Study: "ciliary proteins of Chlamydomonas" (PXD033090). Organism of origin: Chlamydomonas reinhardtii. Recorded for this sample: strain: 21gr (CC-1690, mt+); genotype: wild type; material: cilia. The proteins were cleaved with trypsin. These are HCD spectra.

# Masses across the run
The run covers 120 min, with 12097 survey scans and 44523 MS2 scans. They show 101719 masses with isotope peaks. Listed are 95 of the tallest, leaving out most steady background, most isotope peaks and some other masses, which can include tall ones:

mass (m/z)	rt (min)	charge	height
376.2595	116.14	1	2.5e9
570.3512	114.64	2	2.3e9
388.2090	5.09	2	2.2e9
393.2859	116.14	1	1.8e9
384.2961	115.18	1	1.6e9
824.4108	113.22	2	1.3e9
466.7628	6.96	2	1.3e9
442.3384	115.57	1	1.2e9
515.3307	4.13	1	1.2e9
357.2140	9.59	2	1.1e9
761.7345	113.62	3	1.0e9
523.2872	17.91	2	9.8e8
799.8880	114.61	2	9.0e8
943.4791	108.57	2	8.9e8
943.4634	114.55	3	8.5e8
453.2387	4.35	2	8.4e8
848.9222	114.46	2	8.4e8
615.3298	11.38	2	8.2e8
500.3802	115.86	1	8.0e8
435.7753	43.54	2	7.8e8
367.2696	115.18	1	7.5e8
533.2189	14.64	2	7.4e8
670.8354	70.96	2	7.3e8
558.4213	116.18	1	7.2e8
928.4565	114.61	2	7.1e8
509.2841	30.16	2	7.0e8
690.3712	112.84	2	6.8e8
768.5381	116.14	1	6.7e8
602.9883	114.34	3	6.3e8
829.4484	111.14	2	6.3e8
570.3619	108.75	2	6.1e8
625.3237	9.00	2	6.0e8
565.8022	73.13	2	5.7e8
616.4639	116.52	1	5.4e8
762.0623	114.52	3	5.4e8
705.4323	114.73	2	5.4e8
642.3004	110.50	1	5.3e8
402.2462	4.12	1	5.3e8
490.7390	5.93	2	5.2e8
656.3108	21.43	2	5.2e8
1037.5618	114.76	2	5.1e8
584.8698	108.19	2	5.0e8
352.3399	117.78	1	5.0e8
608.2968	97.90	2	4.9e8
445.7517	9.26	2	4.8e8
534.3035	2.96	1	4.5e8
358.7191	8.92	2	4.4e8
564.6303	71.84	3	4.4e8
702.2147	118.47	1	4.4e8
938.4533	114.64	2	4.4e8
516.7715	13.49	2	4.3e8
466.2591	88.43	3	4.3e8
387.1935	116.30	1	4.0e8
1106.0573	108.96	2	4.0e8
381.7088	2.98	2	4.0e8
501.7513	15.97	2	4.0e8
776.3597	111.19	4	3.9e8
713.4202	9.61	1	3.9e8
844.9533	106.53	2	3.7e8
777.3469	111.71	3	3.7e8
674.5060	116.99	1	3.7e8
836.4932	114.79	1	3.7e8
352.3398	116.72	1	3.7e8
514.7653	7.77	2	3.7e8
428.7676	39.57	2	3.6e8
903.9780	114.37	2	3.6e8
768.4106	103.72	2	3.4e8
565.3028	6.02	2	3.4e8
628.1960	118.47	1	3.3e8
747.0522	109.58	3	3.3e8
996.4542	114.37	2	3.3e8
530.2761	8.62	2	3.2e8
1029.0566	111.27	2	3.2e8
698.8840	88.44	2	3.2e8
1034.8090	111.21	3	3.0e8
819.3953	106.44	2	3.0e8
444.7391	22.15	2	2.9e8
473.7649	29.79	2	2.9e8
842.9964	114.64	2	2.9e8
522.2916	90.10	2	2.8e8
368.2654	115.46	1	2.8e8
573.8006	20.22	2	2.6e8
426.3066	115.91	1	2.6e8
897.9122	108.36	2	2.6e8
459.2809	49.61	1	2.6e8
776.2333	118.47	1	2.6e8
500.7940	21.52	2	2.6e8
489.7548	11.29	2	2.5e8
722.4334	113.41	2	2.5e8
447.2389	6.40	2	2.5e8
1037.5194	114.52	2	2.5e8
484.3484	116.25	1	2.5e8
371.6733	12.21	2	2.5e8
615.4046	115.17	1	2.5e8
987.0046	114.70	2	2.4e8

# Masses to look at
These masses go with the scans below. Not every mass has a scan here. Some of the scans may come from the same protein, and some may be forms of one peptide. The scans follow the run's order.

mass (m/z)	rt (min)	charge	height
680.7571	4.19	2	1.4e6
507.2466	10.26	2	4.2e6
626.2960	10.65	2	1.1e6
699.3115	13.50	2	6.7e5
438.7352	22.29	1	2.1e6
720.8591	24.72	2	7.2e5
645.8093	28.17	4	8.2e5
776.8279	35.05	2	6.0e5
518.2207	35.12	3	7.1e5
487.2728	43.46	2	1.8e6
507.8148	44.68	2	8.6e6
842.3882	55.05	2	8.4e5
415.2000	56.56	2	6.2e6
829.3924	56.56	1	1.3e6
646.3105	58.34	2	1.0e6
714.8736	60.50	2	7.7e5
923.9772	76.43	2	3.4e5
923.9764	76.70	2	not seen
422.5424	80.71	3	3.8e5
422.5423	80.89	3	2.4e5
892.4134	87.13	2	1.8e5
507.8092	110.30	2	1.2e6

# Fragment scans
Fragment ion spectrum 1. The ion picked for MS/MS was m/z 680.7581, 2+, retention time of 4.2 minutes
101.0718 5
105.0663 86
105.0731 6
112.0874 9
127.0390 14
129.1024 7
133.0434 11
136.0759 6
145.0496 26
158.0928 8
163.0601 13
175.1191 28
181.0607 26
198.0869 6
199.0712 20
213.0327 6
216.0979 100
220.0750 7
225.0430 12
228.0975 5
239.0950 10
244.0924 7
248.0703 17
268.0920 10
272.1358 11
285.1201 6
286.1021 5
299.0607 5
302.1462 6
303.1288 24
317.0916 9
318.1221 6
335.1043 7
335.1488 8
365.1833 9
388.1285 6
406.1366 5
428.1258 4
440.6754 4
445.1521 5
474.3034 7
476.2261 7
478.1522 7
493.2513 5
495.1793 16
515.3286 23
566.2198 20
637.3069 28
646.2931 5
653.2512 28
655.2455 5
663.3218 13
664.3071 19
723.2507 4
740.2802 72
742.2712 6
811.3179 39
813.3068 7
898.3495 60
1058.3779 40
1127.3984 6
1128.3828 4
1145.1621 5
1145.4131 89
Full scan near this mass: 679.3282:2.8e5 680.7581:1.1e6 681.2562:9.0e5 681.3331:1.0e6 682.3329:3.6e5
Candidate sequences:
* SQSC(cam)SASSAC(cam)C(cam)R | secure
Assigned peaks: 101.0718 (Q immonium), 112.0874 (R-NH3 immonium), 133.0434 (C(cam) immonium), 158.0928 (y1-NH3), 175.1191 (y1), 198.0869 (b2-H2O), 199.0712 (b2-NH3), 216.0979 (b2), 220.0750 (int(SC(cam)-CO)), 248.0703 (int(SC(cam))), 285.1201 (b3-H2O), 286.1021 (b3-NH3), 303.1288 (b3), 317.0916 (int(SC(cam)S-H2O)), 318.1221 (y2-NH3), 335.1043 (int(SC(cam)S)), 335.1488 (y2), 406.1366 (int(SC(cam)SA)), 440.6754 (y8-H2O 2+), 445.1521 (b4-H2O), 478.1522 (y3-NH3), 495.1793 (y3), 566.2198 (y4), 653.2512 (y5), 723.2507 (y6-NH3), 740.2802 (y6), 811.3179 (y7), 898.3495 (y8), 1058.3779 (y9), 1127.3984 (y10-H2O), 1128.3828 (y10-NH3), 1145.4131 (y10)

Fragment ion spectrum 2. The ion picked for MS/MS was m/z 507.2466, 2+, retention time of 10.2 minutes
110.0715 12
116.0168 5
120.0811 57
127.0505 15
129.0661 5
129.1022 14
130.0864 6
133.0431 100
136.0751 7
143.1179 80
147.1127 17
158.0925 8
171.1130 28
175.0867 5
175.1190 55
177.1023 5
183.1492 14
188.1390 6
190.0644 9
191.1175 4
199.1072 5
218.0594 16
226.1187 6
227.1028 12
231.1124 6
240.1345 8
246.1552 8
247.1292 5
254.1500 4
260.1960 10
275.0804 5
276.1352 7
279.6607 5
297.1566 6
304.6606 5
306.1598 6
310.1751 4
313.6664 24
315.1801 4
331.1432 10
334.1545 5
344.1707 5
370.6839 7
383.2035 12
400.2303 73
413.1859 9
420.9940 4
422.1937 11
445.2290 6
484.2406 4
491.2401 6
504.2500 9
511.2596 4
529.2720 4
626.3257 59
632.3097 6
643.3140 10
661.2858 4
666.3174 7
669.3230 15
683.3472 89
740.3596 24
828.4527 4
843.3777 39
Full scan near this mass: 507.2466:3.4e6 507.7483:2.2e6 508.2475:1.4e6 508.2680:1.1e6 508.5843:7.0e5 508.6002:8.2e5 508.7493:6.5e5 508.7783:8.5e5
Candidate sequences:
* GLC(cam)GPEPQR | secure
Assigned peaks: 133.0431 (C(cam) immonium), 143.1179 (a2), 158.0925 (y1-NH3), 171.1130 (b2), 175.1190 (y1), 190.0644 (int(C(cam)G-CO)), 199.1072 (int(PE-CO)), 218.0594 (int(C(cam)G)), 226.1187 (int(PQ)), 227.1028 (int(PE)), 304.6606 (y5-H2O 2+), 313.6664 (y5 2+), 331.1432 (b3), 383.2035 (y3-NH3), 400.2303 (y3), 413.1859 (y7-H2O 2+), 422.1937 (y7 2+), 511.2596 (y4-H2O), 529.2720 (y4), 626.3257 (y5), 666.3174 (y6-NH3), 683.3472 (y6), 843.3777 (y7)

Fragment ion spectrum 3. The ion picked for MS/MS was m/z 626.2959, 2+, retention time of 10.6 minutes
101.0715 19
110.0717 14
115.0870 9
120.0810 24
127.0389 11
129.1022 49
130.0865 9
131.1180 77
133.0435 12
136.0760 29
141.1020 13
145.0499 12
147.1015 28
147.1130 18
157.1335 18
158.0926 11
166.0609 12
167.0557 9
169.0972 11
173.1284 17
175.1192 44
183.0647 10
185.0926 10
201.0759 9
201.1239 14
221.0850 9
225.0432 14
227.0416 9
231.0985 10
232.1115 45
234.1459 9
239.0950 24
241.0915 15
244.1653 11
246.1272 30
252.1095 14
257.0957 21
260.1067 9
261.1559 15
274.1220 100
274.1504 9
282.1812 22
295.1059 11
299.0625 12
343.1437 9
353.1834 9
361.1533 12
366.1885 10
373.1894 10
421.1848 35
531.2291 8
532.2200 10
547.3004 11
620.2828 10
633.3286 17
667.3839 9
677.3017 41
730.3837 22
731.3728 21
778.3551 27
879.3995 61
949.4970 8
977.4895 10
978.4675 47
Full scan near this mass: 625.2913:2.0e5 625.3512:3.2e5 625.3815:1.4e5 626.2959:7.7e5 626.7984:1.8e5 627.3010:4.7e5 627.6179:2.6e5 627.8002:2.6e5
Candidate sequences:
* IC(cam)VTTGAQC(cam)NK | secure
Assigned peaks: 101.0715 (Q immonium), 129.1022 (y1-H2O), 130.0865 (y1-NH3), 133.0435 (C(cam) immonium), 147.1130 (y1), 246.1272 (a2), 261.1559 (y2), 274.1220 (b2), 343.1437 (int(C(cam)VT-H2O)), 361.1533 (int(C(cam)VT)), 373.1894 (b3), 421.1848 (y3), 532.2200 (y4-NH3), 620.2828 (y5), 677.3017 (y6), 778.3551 (y7), 879.3995 (y8), 978.4675 (y9)

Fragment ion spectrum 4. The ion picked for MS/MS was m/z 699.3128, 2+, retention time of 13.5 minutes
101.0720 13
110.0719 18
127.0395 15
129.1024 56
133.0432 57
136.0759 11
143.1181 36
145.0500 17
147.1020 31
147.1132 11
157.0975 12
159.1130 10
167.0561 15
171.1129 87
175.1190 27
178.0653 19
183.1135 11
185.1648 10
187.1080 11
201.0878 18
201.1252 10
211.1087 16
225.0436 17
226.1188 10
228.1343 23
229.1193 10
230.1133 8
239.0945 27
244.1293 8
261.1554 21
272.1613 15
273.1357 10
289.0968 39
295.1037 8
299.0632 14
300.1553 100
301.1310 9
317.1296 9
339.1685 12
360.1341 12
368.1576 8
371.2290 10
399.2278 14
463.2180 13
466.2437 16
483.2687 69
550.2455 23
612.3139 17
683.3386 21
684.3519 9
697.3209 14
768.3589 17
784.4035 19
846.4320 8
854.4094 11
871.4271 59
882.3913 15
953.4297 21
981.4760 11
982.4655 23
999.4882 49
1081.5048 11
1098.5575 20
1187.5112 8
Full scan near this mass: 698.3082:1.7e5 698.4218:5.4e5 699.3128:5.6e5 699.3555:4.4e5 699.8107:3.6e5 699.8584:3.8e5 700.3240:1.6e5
Candidate sequences:
* GVC(cam)QANAFSSDNK | secure
Assigned peaks: 101.0720 (Q immonium), 129.1024 (a2), 133.0432 (C(cam) immonium), 147.1132 (y1), 157.0975 (b2), 244.1293 (y2-NH3), 261.1554 (y2), 317.1296 (b3), 463.2180 (y4), 550.2455 (y5), 697.3209 (y6), 768.3589 (y7), 882.3913 (y8), 953.4297 (y9), 1081.5048 (y10)

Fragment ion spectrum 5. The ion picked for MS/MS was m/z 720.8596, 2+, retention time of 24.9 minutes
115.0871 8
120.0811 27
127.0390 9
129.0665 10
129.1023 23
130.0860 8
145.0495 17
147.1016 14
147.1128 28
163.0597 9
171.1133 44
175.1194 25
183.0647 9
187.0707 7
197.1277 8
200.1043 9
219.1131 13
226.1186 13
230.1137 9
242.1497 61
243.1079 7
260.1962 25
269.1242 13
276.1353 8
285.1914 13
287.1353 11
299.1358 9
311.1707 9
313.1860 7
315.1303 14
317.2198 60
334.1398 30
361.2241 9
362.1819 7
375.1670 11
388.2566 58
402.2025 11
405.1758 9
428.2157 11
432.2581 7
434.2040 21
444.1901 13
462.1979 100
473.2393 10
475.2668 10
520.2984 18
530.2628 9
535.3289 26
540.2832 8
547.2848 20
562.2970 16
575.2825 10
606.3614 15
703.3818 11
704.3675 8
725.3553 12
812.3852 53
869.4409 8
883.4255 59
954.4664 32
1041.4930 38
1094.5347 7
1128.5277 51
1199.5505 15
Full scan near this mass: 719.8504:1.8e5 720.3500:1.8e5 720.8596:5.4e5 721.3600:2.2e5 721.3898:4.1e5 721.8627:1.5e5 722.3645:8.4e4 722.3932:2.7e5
Candidate sequences:
* IGAASSAASYSSAAAR | secure
Assigned peaks: 171.1133 (b2), 175.1194 (y1), 200.1043 (int(GAA)), 230.1137 (int(AAS)), 242.1497 (b3), 285.1914 (a4), 287.1353 (int(GAAS)), 313.1860 (b4), 475.2668 (y5), 540.2832 (b7-H2O), 562.2970 (y6), 725.3553 (y7), 812.3852 (y8), 883.4255 (y9), 954.4664 (y10), 1041.4930 (y11), 1128.5277 (y12), 1199.5505 (y13)

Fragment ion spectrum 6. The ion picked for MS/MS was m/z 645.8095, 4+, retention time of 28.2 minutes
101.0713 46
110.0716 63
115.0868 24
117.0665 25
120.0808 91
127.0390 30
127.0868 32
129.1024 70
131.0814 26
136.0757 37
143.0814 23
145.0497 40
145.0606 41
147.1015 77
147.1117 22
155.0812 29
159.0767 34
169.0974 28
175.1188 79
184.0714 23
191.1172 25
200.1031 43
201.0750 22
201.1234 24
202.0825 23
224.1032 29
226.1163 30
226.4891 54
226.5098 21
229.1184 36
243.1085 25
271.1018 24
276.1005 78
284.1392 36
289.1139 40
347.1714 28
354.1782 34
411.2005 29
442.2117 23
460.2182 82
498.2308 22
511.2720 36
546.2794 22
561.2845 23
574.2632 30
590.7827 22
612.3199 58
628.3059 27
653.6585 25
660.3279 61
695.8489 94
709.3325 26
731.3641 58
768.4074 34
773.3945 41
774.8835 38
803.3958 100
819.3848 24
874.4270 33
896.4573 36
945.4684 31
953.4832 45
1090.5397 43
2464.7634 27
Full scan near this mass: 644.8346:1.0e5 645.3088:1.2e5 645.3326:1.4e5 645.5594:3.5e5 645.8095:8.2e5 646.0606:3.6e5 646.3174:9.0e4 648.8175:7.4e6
Candidate sequences:
* SGGSFGAGPAGQGSAASAAHGQGVTGAAHR as its M+1 isotope | secure
Assigned peaks: 101.0713 (Q immonium), 110.0716 (H immonium), 115.0868 (int(AA-CO)), 117.0665 (a2), 120.0808 (F immonium), 127.0868 (int(GP-CO)), 131.0814 (int(SA-CO)), 143.0814 (int(AA)), 145.0606 (b2), 155.0812 (int(GP)), 159.0767 (int(SA)), 169.0974 (int(PA)), 175.1188 (y1), 184.0714 (b3-H2O), 200.1031 (int(GAA)), 201.1234 (int(VT)), 202.0825 (b3), 226.1163 (int(AGP)), 243.1085 (int(GQG)), 271.1018 (b4-H2O), 289.1139 (b4), 354.1782 (int(PAGQ)), 411.2005 (int(PAGQG)), 498.2308 (int(PAGQGS)), 511.2720 (y5), 612.3199 (y6), 653.6585 (y22 3+), 660.3279 (y14 2+), 695.8489 (y15 2+), 731.3641 (y16 2+), 768.4074 (y8), 774.8835 (y17 2+), 803.3958 (y18 2+), 896.4573 (y9), 953.4832 (y10), 1090.5397 (y11)

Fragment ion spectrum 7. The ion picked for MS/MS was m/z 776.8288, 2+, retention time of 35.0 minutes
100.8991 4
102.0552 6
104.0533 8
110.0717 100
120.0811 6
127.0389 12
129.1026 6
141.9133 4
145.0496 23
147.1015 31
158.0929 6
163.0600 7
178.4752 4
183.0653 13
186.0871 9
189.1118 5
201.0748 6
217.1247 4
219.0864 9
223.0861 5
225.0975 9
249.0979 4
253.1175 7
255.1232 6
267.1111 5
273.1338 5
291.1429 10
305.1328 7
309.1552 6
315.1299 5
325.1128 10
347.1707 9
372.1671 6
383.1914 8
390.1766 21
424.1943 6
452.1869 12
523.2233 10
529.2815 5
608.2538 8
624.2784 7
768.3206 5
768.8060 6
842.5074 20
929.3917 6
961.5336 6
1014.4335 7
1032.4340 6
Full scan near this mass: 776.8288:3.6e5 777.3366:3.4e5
Candidate sequences:
* NAEHATSYASMHSF | secure
Assigned peaks: 102.0552 (E immonium), 104.0533 (M immonium), 110.0717 (H immonium), 120.0811 (F immonium), 158.0929 (a2), 186.0871 (b2), 225.0975 (int(HS)), 253.1175 (y2), 315.1299 (b3), 372.1671 (y3-H2O), 390.1766 (y3), 424.1943 (a4), 452.1869 (b4), 523.2233 (b5), 608.2538 (y5), 624.2784 (b6), 768.3206 (p-NH3 2+), 929.3917 (y8), 1014.4335 (b10-H2O), 1032.4340 (b10)

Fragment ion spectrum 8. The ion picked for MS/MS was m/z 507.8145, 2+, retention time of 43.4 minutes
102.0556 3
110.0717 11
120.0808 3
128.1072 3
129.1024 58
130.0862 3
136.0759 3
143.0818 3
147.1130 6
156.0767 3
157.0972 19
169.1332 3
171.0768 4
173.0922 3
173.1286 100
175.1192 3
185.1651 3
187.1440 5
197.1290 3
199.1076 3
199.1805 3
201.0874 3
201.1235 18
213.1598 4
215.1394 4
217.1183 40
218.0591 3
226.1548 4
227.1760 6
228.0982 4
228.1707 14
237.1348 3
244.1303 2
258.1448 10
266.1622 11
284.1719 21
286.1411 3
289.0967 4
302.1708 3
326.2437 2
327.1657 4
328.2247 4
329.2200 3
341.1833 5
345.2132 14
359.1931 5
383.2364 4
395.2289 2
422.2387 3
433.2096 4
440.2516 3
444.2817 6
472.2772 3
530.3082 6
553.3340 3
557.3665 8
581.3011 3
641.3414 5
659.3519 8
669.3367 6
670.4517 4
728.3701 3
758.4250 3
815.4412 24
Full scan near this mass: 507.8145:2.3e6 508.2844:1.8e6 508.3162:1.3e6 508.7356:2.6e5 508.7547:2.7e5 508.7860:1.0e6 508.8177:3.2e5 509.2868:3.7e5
Candidate sequences: unidentified
Some peaks fit a peptide that may have been co-isolated: SLGVEFVHK [z=2] - 147.1130 (y1), 201.1235 (b2), 258.1448 (b3), 284.1719 (y2), 530.3082 (y4), 659.3519 (y5), 758.4250 (y6), 815.4412 (y7)

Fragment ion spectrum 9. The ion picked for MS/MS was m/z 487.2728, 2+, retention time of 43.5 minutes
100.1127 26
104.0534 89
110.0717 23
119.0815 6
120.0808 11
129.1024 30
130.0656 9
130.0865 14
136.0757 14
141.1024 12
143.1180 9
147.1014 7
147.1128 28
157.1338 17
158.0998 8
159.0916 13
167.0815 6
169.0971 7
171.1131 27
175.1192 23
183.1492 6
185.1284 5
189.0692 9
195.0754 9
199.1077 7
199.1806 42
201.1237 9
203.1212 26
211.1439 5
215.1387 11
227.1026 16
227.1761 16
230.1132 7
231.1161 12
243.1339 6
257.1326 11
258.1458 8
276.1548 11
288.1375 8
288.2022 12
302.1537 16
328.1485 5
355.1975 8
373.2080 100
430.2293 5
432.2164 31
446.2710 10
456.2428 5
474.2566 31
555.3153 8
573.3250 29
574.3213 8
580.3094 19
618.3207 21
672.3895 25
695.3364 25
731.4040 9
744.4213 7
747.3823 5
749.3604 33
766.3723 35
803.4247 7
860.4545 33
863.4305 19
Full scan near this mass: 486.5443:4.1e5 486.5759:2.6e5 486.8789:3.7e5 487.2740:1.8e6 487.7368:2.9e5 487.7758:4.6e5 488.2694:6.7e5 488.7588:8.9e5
Candidate sequences:
* LGMVVTPEK | secure
Assigned peaks: 104.0534 (M immonium), 129.1024 (y1-H2O), 130.0865 (y1-NH3), 143.1180 (a2), 147.1128 (y1), 171.1131 (b2), 189.0692 (int(GM)), 199.1077 (int(TP)), 201.1237 (int(VT)), 203.1212 (int(MV-CO)), 227.1026 (int(PE)), 231.1161 (int(MV)), 258.1458 (y2-H2O), 276.1548 (y2), 288.1375 (int(GMV)), 302.1537 (b3), 328.1485 (int(TPE)), 355.1975 (y3-H2O), 373.2080 (y3), 456.2428 (y4-H2O), 474.2566 (y4), 555.3153 (y5-H2O), 573.3250 (y5), 672.3895 (y6), 803.4247 (y7), 860.4545 (y8)

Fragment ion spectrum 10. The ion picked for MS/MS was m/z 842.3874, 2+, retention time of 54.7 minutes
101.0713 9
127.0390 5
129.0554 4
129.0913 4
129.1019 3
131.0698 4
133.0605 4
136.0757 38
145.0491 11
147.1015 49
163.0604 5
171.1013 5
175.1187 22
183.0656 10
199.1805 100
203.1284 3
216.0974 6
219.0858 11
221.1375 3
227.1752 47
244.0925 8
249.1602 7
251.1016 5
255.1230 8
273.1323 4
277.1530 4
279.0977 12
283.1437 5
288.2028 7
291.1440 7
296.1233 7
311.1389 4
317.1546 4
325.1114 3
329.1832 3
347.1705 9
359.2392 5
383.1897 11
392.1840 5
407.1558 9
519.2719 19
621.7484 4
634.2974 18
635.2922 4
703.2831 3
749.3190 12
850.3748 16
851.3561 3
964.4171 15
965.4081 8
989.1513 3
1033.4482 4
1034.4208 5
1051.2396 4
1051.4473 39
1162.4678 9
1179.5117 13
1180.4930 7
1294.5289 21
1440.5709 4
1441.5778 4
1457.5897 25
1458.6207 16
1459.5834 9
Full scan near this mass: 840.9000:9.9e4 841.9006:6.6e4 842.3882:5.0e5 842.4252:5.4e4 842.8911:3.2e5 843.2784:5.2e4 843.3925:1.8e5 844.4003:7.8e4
Candidate sequences:
* IIYDQSNTDDC(cam)ALR | secure
Assigned peaks: 101.0713 (Q immonium), 136.0757 (Y immonium), 175.1187 (y1), 199.1805 (a2), 216.0974 (int(QS)), 227.1752 (b2), 244.0925 (int(DQ)), 249.1602 (int(IY-CO)), 251.1016 (int(YD-CO)), 277.1530 (int(IY)), 279.0977 (int(YD)), 288.2028 (y2), 359.2392 (y3), 392.1840 (int(IYD)), 407.1558 (int(YDQ)), 519.2719 (y4), 634.2974 (y5), 749.3190 (y6), 850.3748 (y7), 964.4171 (y8), 1033.4482 (b9-NH3), 1034.4208 (y9-NH3), 1051.4473 (y9), 1162.4678 (y10-NH3), 1179.5117 (y10), 1294.5289 (y11), 1440.5709 (y12-NH3), 1441.5778 (y12-NH3 13C), 1457.5897 (y12)

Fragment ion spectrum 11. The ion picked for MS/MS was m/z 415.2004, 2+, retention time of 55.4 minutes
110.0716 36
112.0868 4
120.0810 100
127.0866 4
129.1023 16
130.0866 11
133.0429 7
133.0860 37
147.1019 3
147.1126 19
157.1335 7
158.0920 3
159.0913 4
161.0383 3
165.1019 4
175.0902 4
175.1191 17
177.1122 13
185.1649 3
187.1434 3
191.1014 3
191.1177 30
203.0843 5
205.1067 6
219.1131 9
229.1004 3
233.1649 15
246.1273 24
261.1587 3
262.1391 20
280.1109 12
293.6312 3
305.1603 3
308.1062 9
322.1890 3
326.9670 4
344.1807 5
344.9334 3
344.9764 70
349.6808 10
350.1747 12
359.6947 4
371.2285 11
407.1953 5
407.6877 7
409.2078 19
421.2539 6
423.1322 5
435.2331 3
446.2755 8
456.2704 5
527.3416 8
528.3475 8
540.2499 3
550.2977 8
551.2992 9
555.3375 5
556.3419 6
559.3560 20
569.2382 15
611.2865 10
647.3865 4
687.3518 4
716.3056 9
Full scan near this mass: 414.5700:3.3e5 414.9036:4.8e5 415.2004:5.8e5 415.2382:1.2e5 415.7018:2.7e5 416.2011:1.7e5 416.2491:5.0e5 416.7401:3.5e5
Candidate sequences:
* AFAMFDK | secure
Assigned peaks: 120.0810 (F immonium), 129.1023 (y1-H2O), 130.0866 (y1-NH3), 147.1126 (y1), 191.1177 (a2), 219.1131 (b2), 262.1391 (y2), 409.2078 (y3), 540.2499 (y4), 611.2865 (y5)
Probable second peptide in the scan: RLWVHEVFR [z=3] - 175.1191 (y1), 322.1890 (y2), 421.2539 (y3), 456.2704 (b3), 550.2977 (y4), 555.3375 (b4)

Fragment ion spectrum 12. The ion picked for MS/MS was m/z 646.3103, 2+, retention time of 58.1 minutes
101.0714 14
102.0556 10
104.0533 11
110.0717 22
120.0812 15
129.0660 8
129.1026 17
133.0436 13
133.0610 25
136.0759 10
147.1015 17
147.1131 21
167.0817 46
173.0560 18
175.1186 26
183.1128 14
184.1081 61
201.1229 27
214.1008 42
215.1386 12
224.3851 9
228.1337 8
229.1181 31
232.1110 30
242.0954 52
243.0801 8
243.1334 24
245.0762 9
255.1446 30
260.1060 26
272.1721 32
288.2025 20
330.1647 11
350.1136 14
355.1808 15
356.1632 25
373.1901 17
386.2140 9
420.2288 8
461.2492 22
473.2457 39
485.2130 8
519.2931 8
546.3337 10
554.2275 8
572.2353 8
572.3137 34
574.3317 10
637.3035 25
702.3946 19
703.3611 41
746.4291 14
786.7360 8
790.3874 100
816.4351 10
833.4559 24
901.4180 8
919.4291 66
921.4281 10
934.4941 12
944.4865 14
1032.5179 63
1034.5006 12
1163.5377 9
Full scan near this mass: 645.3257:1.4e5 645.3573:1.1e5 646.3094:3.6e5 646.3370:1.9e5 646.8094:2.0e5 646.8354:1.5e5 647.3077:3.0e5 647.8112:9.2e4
Candidate sequences:
* QMLESMVSNPR | secure
Assigned peaks: 101.0714 (a1), 102.0556 (E immonium), 104.0533 (M immonium), 175.1186 (y1), 215.1386 (int(LE-CO)), 232.1110 (a2), 242.0954 (b2-H2O), 243.0801 (b2-NH3), 243.1334 (int(LE)), 255.1446 (y2-NH3), 260.1060 (b2), 272.1721 (y2), 330.1647 (int(LES)), 355.1808 (b3-H2O), 356.1632 (b3-NH3), 373.1901 (b3), 386.2140 (y3), 473.2457 (y4), 572.2353 (b5-NH3), 572.3137 (y5), 637.3035 (p-H2O 2+), 703.3611 (y6), 790.3874 (y7), 901.4180 (y8-H2O), 919.4291 (y8), 1032.5179 (y9)

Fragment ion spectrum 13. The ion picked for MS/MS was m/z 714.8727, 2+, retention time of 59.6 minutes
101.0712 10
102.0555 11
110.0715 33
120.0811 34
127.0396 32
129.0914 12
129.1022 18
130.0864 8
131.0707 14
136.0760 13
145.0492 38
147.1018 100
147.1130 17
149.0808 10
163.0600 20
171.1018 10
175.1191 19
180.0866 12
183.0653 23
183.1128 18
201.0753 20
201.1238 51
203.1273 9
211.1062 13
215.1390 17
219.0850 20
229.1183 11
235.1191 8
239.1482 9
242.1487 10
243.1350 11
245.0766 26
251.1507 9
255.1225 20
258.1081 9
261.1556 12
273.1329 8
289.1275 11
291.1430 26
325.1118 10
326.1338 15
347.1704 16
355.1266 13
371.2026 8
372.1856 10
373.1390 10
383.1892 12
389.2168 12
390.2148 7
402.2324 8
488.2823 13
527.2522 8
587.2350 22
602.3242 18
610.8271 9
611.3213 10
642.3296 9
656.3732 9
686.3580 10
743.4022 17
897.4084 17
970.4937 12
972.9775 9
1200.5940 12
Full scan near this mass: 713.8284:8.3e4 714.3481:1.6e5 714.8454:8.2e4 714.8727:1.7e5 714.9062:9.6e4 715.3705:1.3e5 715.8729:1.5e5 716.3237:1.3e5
Candidate sequences: unassigned

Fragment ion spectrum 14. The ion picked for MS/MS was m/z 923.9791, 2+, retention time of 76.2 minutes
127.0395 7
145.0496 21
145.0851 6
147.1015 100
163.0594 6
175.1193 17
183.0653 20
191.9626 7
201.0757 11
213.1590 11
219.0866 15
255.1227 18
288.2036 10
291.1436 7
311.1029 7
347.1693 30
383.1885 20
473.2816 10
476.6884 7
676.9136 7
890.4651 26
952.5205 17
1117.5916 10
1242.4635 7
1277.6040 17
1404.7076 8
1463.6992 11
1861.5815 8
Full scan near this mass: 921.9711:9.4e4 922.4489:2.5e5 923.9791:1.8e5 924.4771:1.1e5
Candidate sequences:
* VLTAGQC(cam)NISSGSVGQLR | probable
Assigned peaks: 175.1193 (y1), 213.1590 (b2), 288.2036 (y2), 473.2816 (y4), 890.4651 (y9), 1117.5916 (y11)

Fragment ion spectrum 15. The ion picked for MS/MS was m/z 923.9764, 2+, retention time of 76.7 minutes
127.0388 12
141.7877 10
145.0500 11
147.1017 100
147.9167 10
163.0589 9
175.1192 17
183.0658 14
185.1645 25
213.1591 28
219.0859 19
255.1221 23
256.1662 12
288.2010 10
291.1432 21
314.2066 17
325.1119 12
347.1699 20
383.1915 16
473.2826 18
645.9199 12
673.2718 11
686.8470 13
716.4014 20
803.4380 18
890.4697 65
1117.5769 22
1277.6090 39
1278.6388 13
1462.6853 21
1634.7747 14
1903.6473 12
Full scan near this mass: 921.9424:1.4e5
The same precursor as scan 14. The peaks in common include scan 14's b2, y1, y2, y4, y9 and y11.
Candidate sequences:
* VLTAGQC(cam)NISSGSVGQLR | secure
Assigned peaks: 175.1192 (y1), 185.1645 (a2), 213.1591 (b2), 288.2010 (y2), 314.2066 (b3), 473.2826 (y4), 716.4014 (y7), 803.4380 (y8), 890.4697 (y9), 1117.5769 (y11), 1277.6090 (y12), 1462.6853 (y14), 1634.7747 (y16)

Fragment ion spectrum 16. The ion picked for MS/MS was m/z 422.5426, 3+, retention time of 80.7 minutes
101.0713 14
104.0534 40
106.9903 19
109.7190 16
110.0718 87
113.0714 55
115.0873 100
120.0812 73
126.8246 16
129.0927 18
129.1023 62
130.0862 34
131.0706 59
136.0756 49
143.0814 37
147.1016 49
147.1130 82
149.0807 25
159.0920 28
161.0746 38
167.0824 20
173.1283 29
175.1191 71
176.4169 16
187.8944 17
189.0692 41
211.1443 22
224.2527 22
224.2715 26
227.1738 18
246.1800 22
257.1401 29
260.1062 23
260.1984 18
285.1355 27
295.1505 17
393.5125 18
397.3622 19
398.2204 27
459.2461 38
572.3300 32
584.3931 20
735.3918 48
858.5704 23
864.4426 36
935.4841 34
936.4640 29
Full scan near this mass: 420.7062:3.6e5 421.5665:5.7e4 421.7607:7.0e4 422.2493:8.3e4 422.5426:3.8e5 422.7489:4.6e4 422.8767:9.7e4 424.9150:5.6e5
Candidate sequences:
* AAGMAEYLFHR | secure
Assigned peaks: 104.0534 (M immonium), 110.0718 (H immonium), 115.0873 (a2), 120.0812 (F immonium), 136.0756 (Y immonium), 143.0814 (b2), 161.0746 (int(GM-CO)), 175.1191 (y1), 189.0692 (int(GM)), 257.1401 (int(FH-CO)), 260.1062 (int(AGM)), 285.1355 (int(FH)), 295.1505 (y2-NH3), 398.2204 (int(LFH)), 459.2461 (y3), 572.3300 (y4), 735.3918 (y5), 864.4426 (y6)

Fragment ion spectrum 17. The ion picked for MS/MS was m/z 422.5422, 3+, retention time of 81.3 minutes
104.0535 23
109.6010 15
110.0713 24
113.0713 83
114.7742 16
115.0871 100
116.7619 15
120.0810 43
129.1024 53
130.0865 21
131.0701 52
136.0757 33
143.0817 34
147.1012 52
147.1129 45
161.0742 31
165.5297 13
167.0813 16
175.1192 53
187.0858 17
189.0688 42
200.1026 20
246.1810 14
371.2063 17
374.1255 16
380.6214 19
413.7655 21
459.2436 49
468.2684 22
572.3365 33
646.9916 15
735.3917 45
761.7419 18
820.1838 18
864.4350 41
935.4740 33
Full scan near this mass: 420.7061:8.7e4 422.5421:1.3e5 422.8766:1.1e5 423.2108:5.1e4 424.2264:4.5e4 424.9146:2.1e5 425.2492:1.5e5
Same precursor as scan 16. The peaks in common include scan 16's b2, y1, y3, y4, y5 and y6.
Candidate sequences:
* AAGMAEYLFHR | secure
Assigned peaks: 104.0535 (M immonium), 110.0713 (H immonium), 115.0871 (a2), 120.0810 (F immonium), 136.0757 (Y immonium), 143.0817 (b2), 161.0742 (int(GM-CO)), 175.1192 (y1), 189.0688 (int(GM)), 200.1026 (b3), 459.2436 (y3), 572.3365 (y4), 735.3917 (y5), 864.4350 (y6), 935.4740 (y7)

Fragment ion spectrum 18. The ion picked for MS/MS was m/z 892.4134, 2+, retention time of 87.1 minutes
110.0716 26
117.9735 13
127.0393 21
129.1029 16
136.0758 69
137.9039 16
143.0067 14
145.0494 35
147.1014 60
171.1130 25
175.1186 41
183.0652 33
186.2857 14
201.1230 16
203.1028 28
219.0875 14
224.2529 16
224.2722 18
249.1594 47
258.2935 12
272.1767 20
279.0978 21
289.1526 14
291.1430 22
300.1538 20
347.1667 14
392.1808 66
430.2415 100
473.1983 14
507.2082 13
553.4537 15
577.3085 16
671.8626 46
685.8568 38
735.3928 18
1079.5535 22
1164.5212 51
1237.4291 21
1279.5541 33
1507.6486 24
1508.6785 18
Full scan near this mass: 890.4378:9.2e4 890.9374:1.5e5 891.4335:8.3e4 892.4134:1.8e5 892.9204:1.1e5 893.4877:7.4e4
Candidate sequences:
* IYDLDGTNSNNFPGTR | probable
Assigned peaks: 136.0758 (Y immonium), 175.1186 (y1), 249.1594 (a2), 279.0978 (int(YD)), 392.1808 (b3), 430.2415 (y4), 507.2082 (int(YDLD)), 577.3085 (y5), 1164.5212 (y11), 1279.5541 (y12), 1507.6486 (y14), 1508.6785 (b14)

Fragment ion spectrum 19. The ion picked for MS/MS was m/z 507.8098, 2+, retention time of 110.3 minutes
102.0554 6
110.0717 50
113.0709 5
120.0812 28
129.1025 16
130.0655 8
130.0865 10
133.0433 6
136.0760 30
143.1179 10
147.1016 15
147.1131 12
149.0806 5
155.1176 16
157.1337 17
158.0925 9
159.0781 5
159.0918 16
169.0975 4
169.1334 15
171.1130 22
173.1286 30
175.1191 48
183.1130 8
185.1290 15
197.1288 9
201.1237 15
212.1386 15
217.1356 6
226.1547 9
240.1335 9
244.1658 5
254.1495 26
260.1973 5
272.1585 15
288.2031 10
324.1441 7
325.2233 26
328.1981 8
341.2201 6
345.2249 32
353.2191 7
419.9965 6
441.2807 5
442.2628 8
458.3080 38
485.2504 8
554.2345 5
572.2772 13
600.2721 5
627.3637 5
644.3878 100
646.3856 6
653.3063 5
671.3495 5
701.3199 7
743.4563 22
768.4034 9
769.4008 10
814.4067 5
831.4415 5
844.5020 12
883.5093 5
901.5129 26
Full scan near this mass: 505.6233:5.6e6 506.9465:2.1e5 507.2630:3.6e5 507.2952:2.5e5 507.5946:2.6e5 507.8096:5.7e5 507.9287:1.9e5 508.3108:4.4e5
Candidate sequences:
* LGTVWLGLR | secure
Assigned peaks: 143.1179 (a2), 158.0925 (y1-NH3), 159.0781 (int(GT)), 159.0918 (W immonium), 171.1130 (b2), 173.1286 (int(TV-CO)), 175.1191 (y1), 183.1130 (int(TV-H2O)), 201.1237 (int(TV)), 244.1658 (a3), 254.1495 (b3-H2O), 272.1585 (b3), 288.2031 (y2), 328.1981 (y3-NH3), 345.2249 (y3), 353.2191 (b4-H2O), 441.2807 (y4-NH3), 442.2628 (y8-H2O 2+), 458.3080 (y4), 627.3637 (y5-NH3), 644.3878 (y5), 743.4563 (y6), 844.5020 (y7), 883.5093 (y8-H2O)
Probable second peptide in the scan: HWTEVVPVFSYR [z=3] - 324.1441 (b2), 554.2345 (b4), 653.3063 (b5), 671.3495 (y5), 768.4034 (y6)

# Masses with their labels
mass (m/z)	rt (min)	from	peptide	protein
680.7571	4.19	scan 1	SQSC(cam)SASSAC(cam)C(cam)R	Pherophorin domain-containing protein (A0A2K3DB82)
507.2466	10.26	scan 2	GLC(cam)GPEPQR	Pyruvate kinase (A0A2K3DST4)
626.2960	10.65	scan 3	IC(cam)VTTGAQC(cam)NK	Pherophorin domain-containing protein (A0A2K3DB82)
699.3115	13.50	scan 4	GVC(cam)QANAFSSDNK	Pherophorin domain-containing protein (A0A2K3DB82)
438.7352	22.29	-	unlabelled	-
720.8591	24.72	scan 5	IGAASSAASYSSAAAR	C-type lectin domain-containing protein (A0A2K3CMW7)
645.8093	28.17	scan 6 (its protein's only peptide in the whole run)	SGGSFGAGPAGQGSAASAAHGQGVTGAAHR as its M+1 isotope	Uncharacterized protein (A0A2K3DKC5) (rests on one peptide)
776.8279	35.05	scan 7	NAEHATSYASMHSF	Pyruvate kinase (A0A2K3DST4)
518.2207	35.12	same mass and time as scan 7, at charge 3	NAEHATSYASMHSF	Pyruvate kinase (A0A2K3DST4)
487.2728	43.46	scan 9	LGMVVTPEK	Pyruvate kinase (A0A2K3DST4)
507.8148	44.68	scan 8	unlabelled	-
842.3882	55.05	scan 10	IIYDQSNTDDC(cam)ALR	Uncharacterized protein (A8JDF0)
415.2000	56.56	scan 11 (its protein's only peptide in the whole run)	AFAMFDK	Dynein 18 kDa light chain, flagellar outer arm (Q39584) (rests on one peptide)
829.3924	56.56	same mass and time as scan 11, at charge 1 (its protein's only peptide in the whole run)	AFAMFDK	Dynein 18 kDa light chain, flagellar outer arm (Q39584) (rests on one peptide)
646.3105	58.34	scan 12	QMLESMVSNPR	Pyruvate kinase (A0A2K3DST4)
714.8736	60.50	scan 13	unlabelled	-
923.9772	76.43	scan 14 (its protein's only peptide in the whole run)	VLTAGQC(cam)NISSGSVGQLR	Uncharacterized protein (A0A2K3DKC5) (rests on one peptide)
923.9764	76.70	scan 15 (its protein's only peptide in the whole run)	VLTAGQC(cam)NISSGSVGQLR	Uncharacterized protein (A0A2K3DKC5) (rests on one peptide)
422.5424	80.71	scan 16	AAGMAEYLFHR	C-type lectin domain-containing protein (A0A2K3CMW7)
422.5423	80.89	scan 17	AAGMAEYLFHR	C-type lectin domain-containing protein (A0A2K3CMW7)
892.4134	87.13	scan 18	IYDLDGTNSNNFPGTR	Pherophorin domain-containing protein (A0A2K3DB82)
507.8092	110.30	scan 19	LGTVWLGLR	C-type lectin domain-containing protein (A0A2K3CMW7)

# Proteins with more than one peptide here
- Scans 1, 3, 4 and 18: 4 peptides of Pherophorin domain-containing protein (CHLRE_10g451752v5, A0A2K3DB82). These scans cover residues 145-171, 447-458 and 534-546 of its 553 residues.
- Scans 2, 7, 9 and 12: 4 peptides of Pyruvate kinase (CHLRE_05g234700v5, A0A2K3DST4). These scans cover residues 2071-2079, 2103-2113, 2158-2171 and 2275-2283 of its 2306 residues.
- Scans 5, 16, 17 and 19: 3 peptides of C-type lectin domain-containing protein (CHLRE_35g759247v5, A0A2K3CMW7). These scans cover residues 581-596, 627-635 and 934-944 of its 2149 residues.
- Scans 6, 14 and 15: 2 peptides of Uncharacterized protein (CHLRE_07g338200v5, A0A2K3DKC5). These scans cover residues 221-238 and 371-400 of its 461 residues.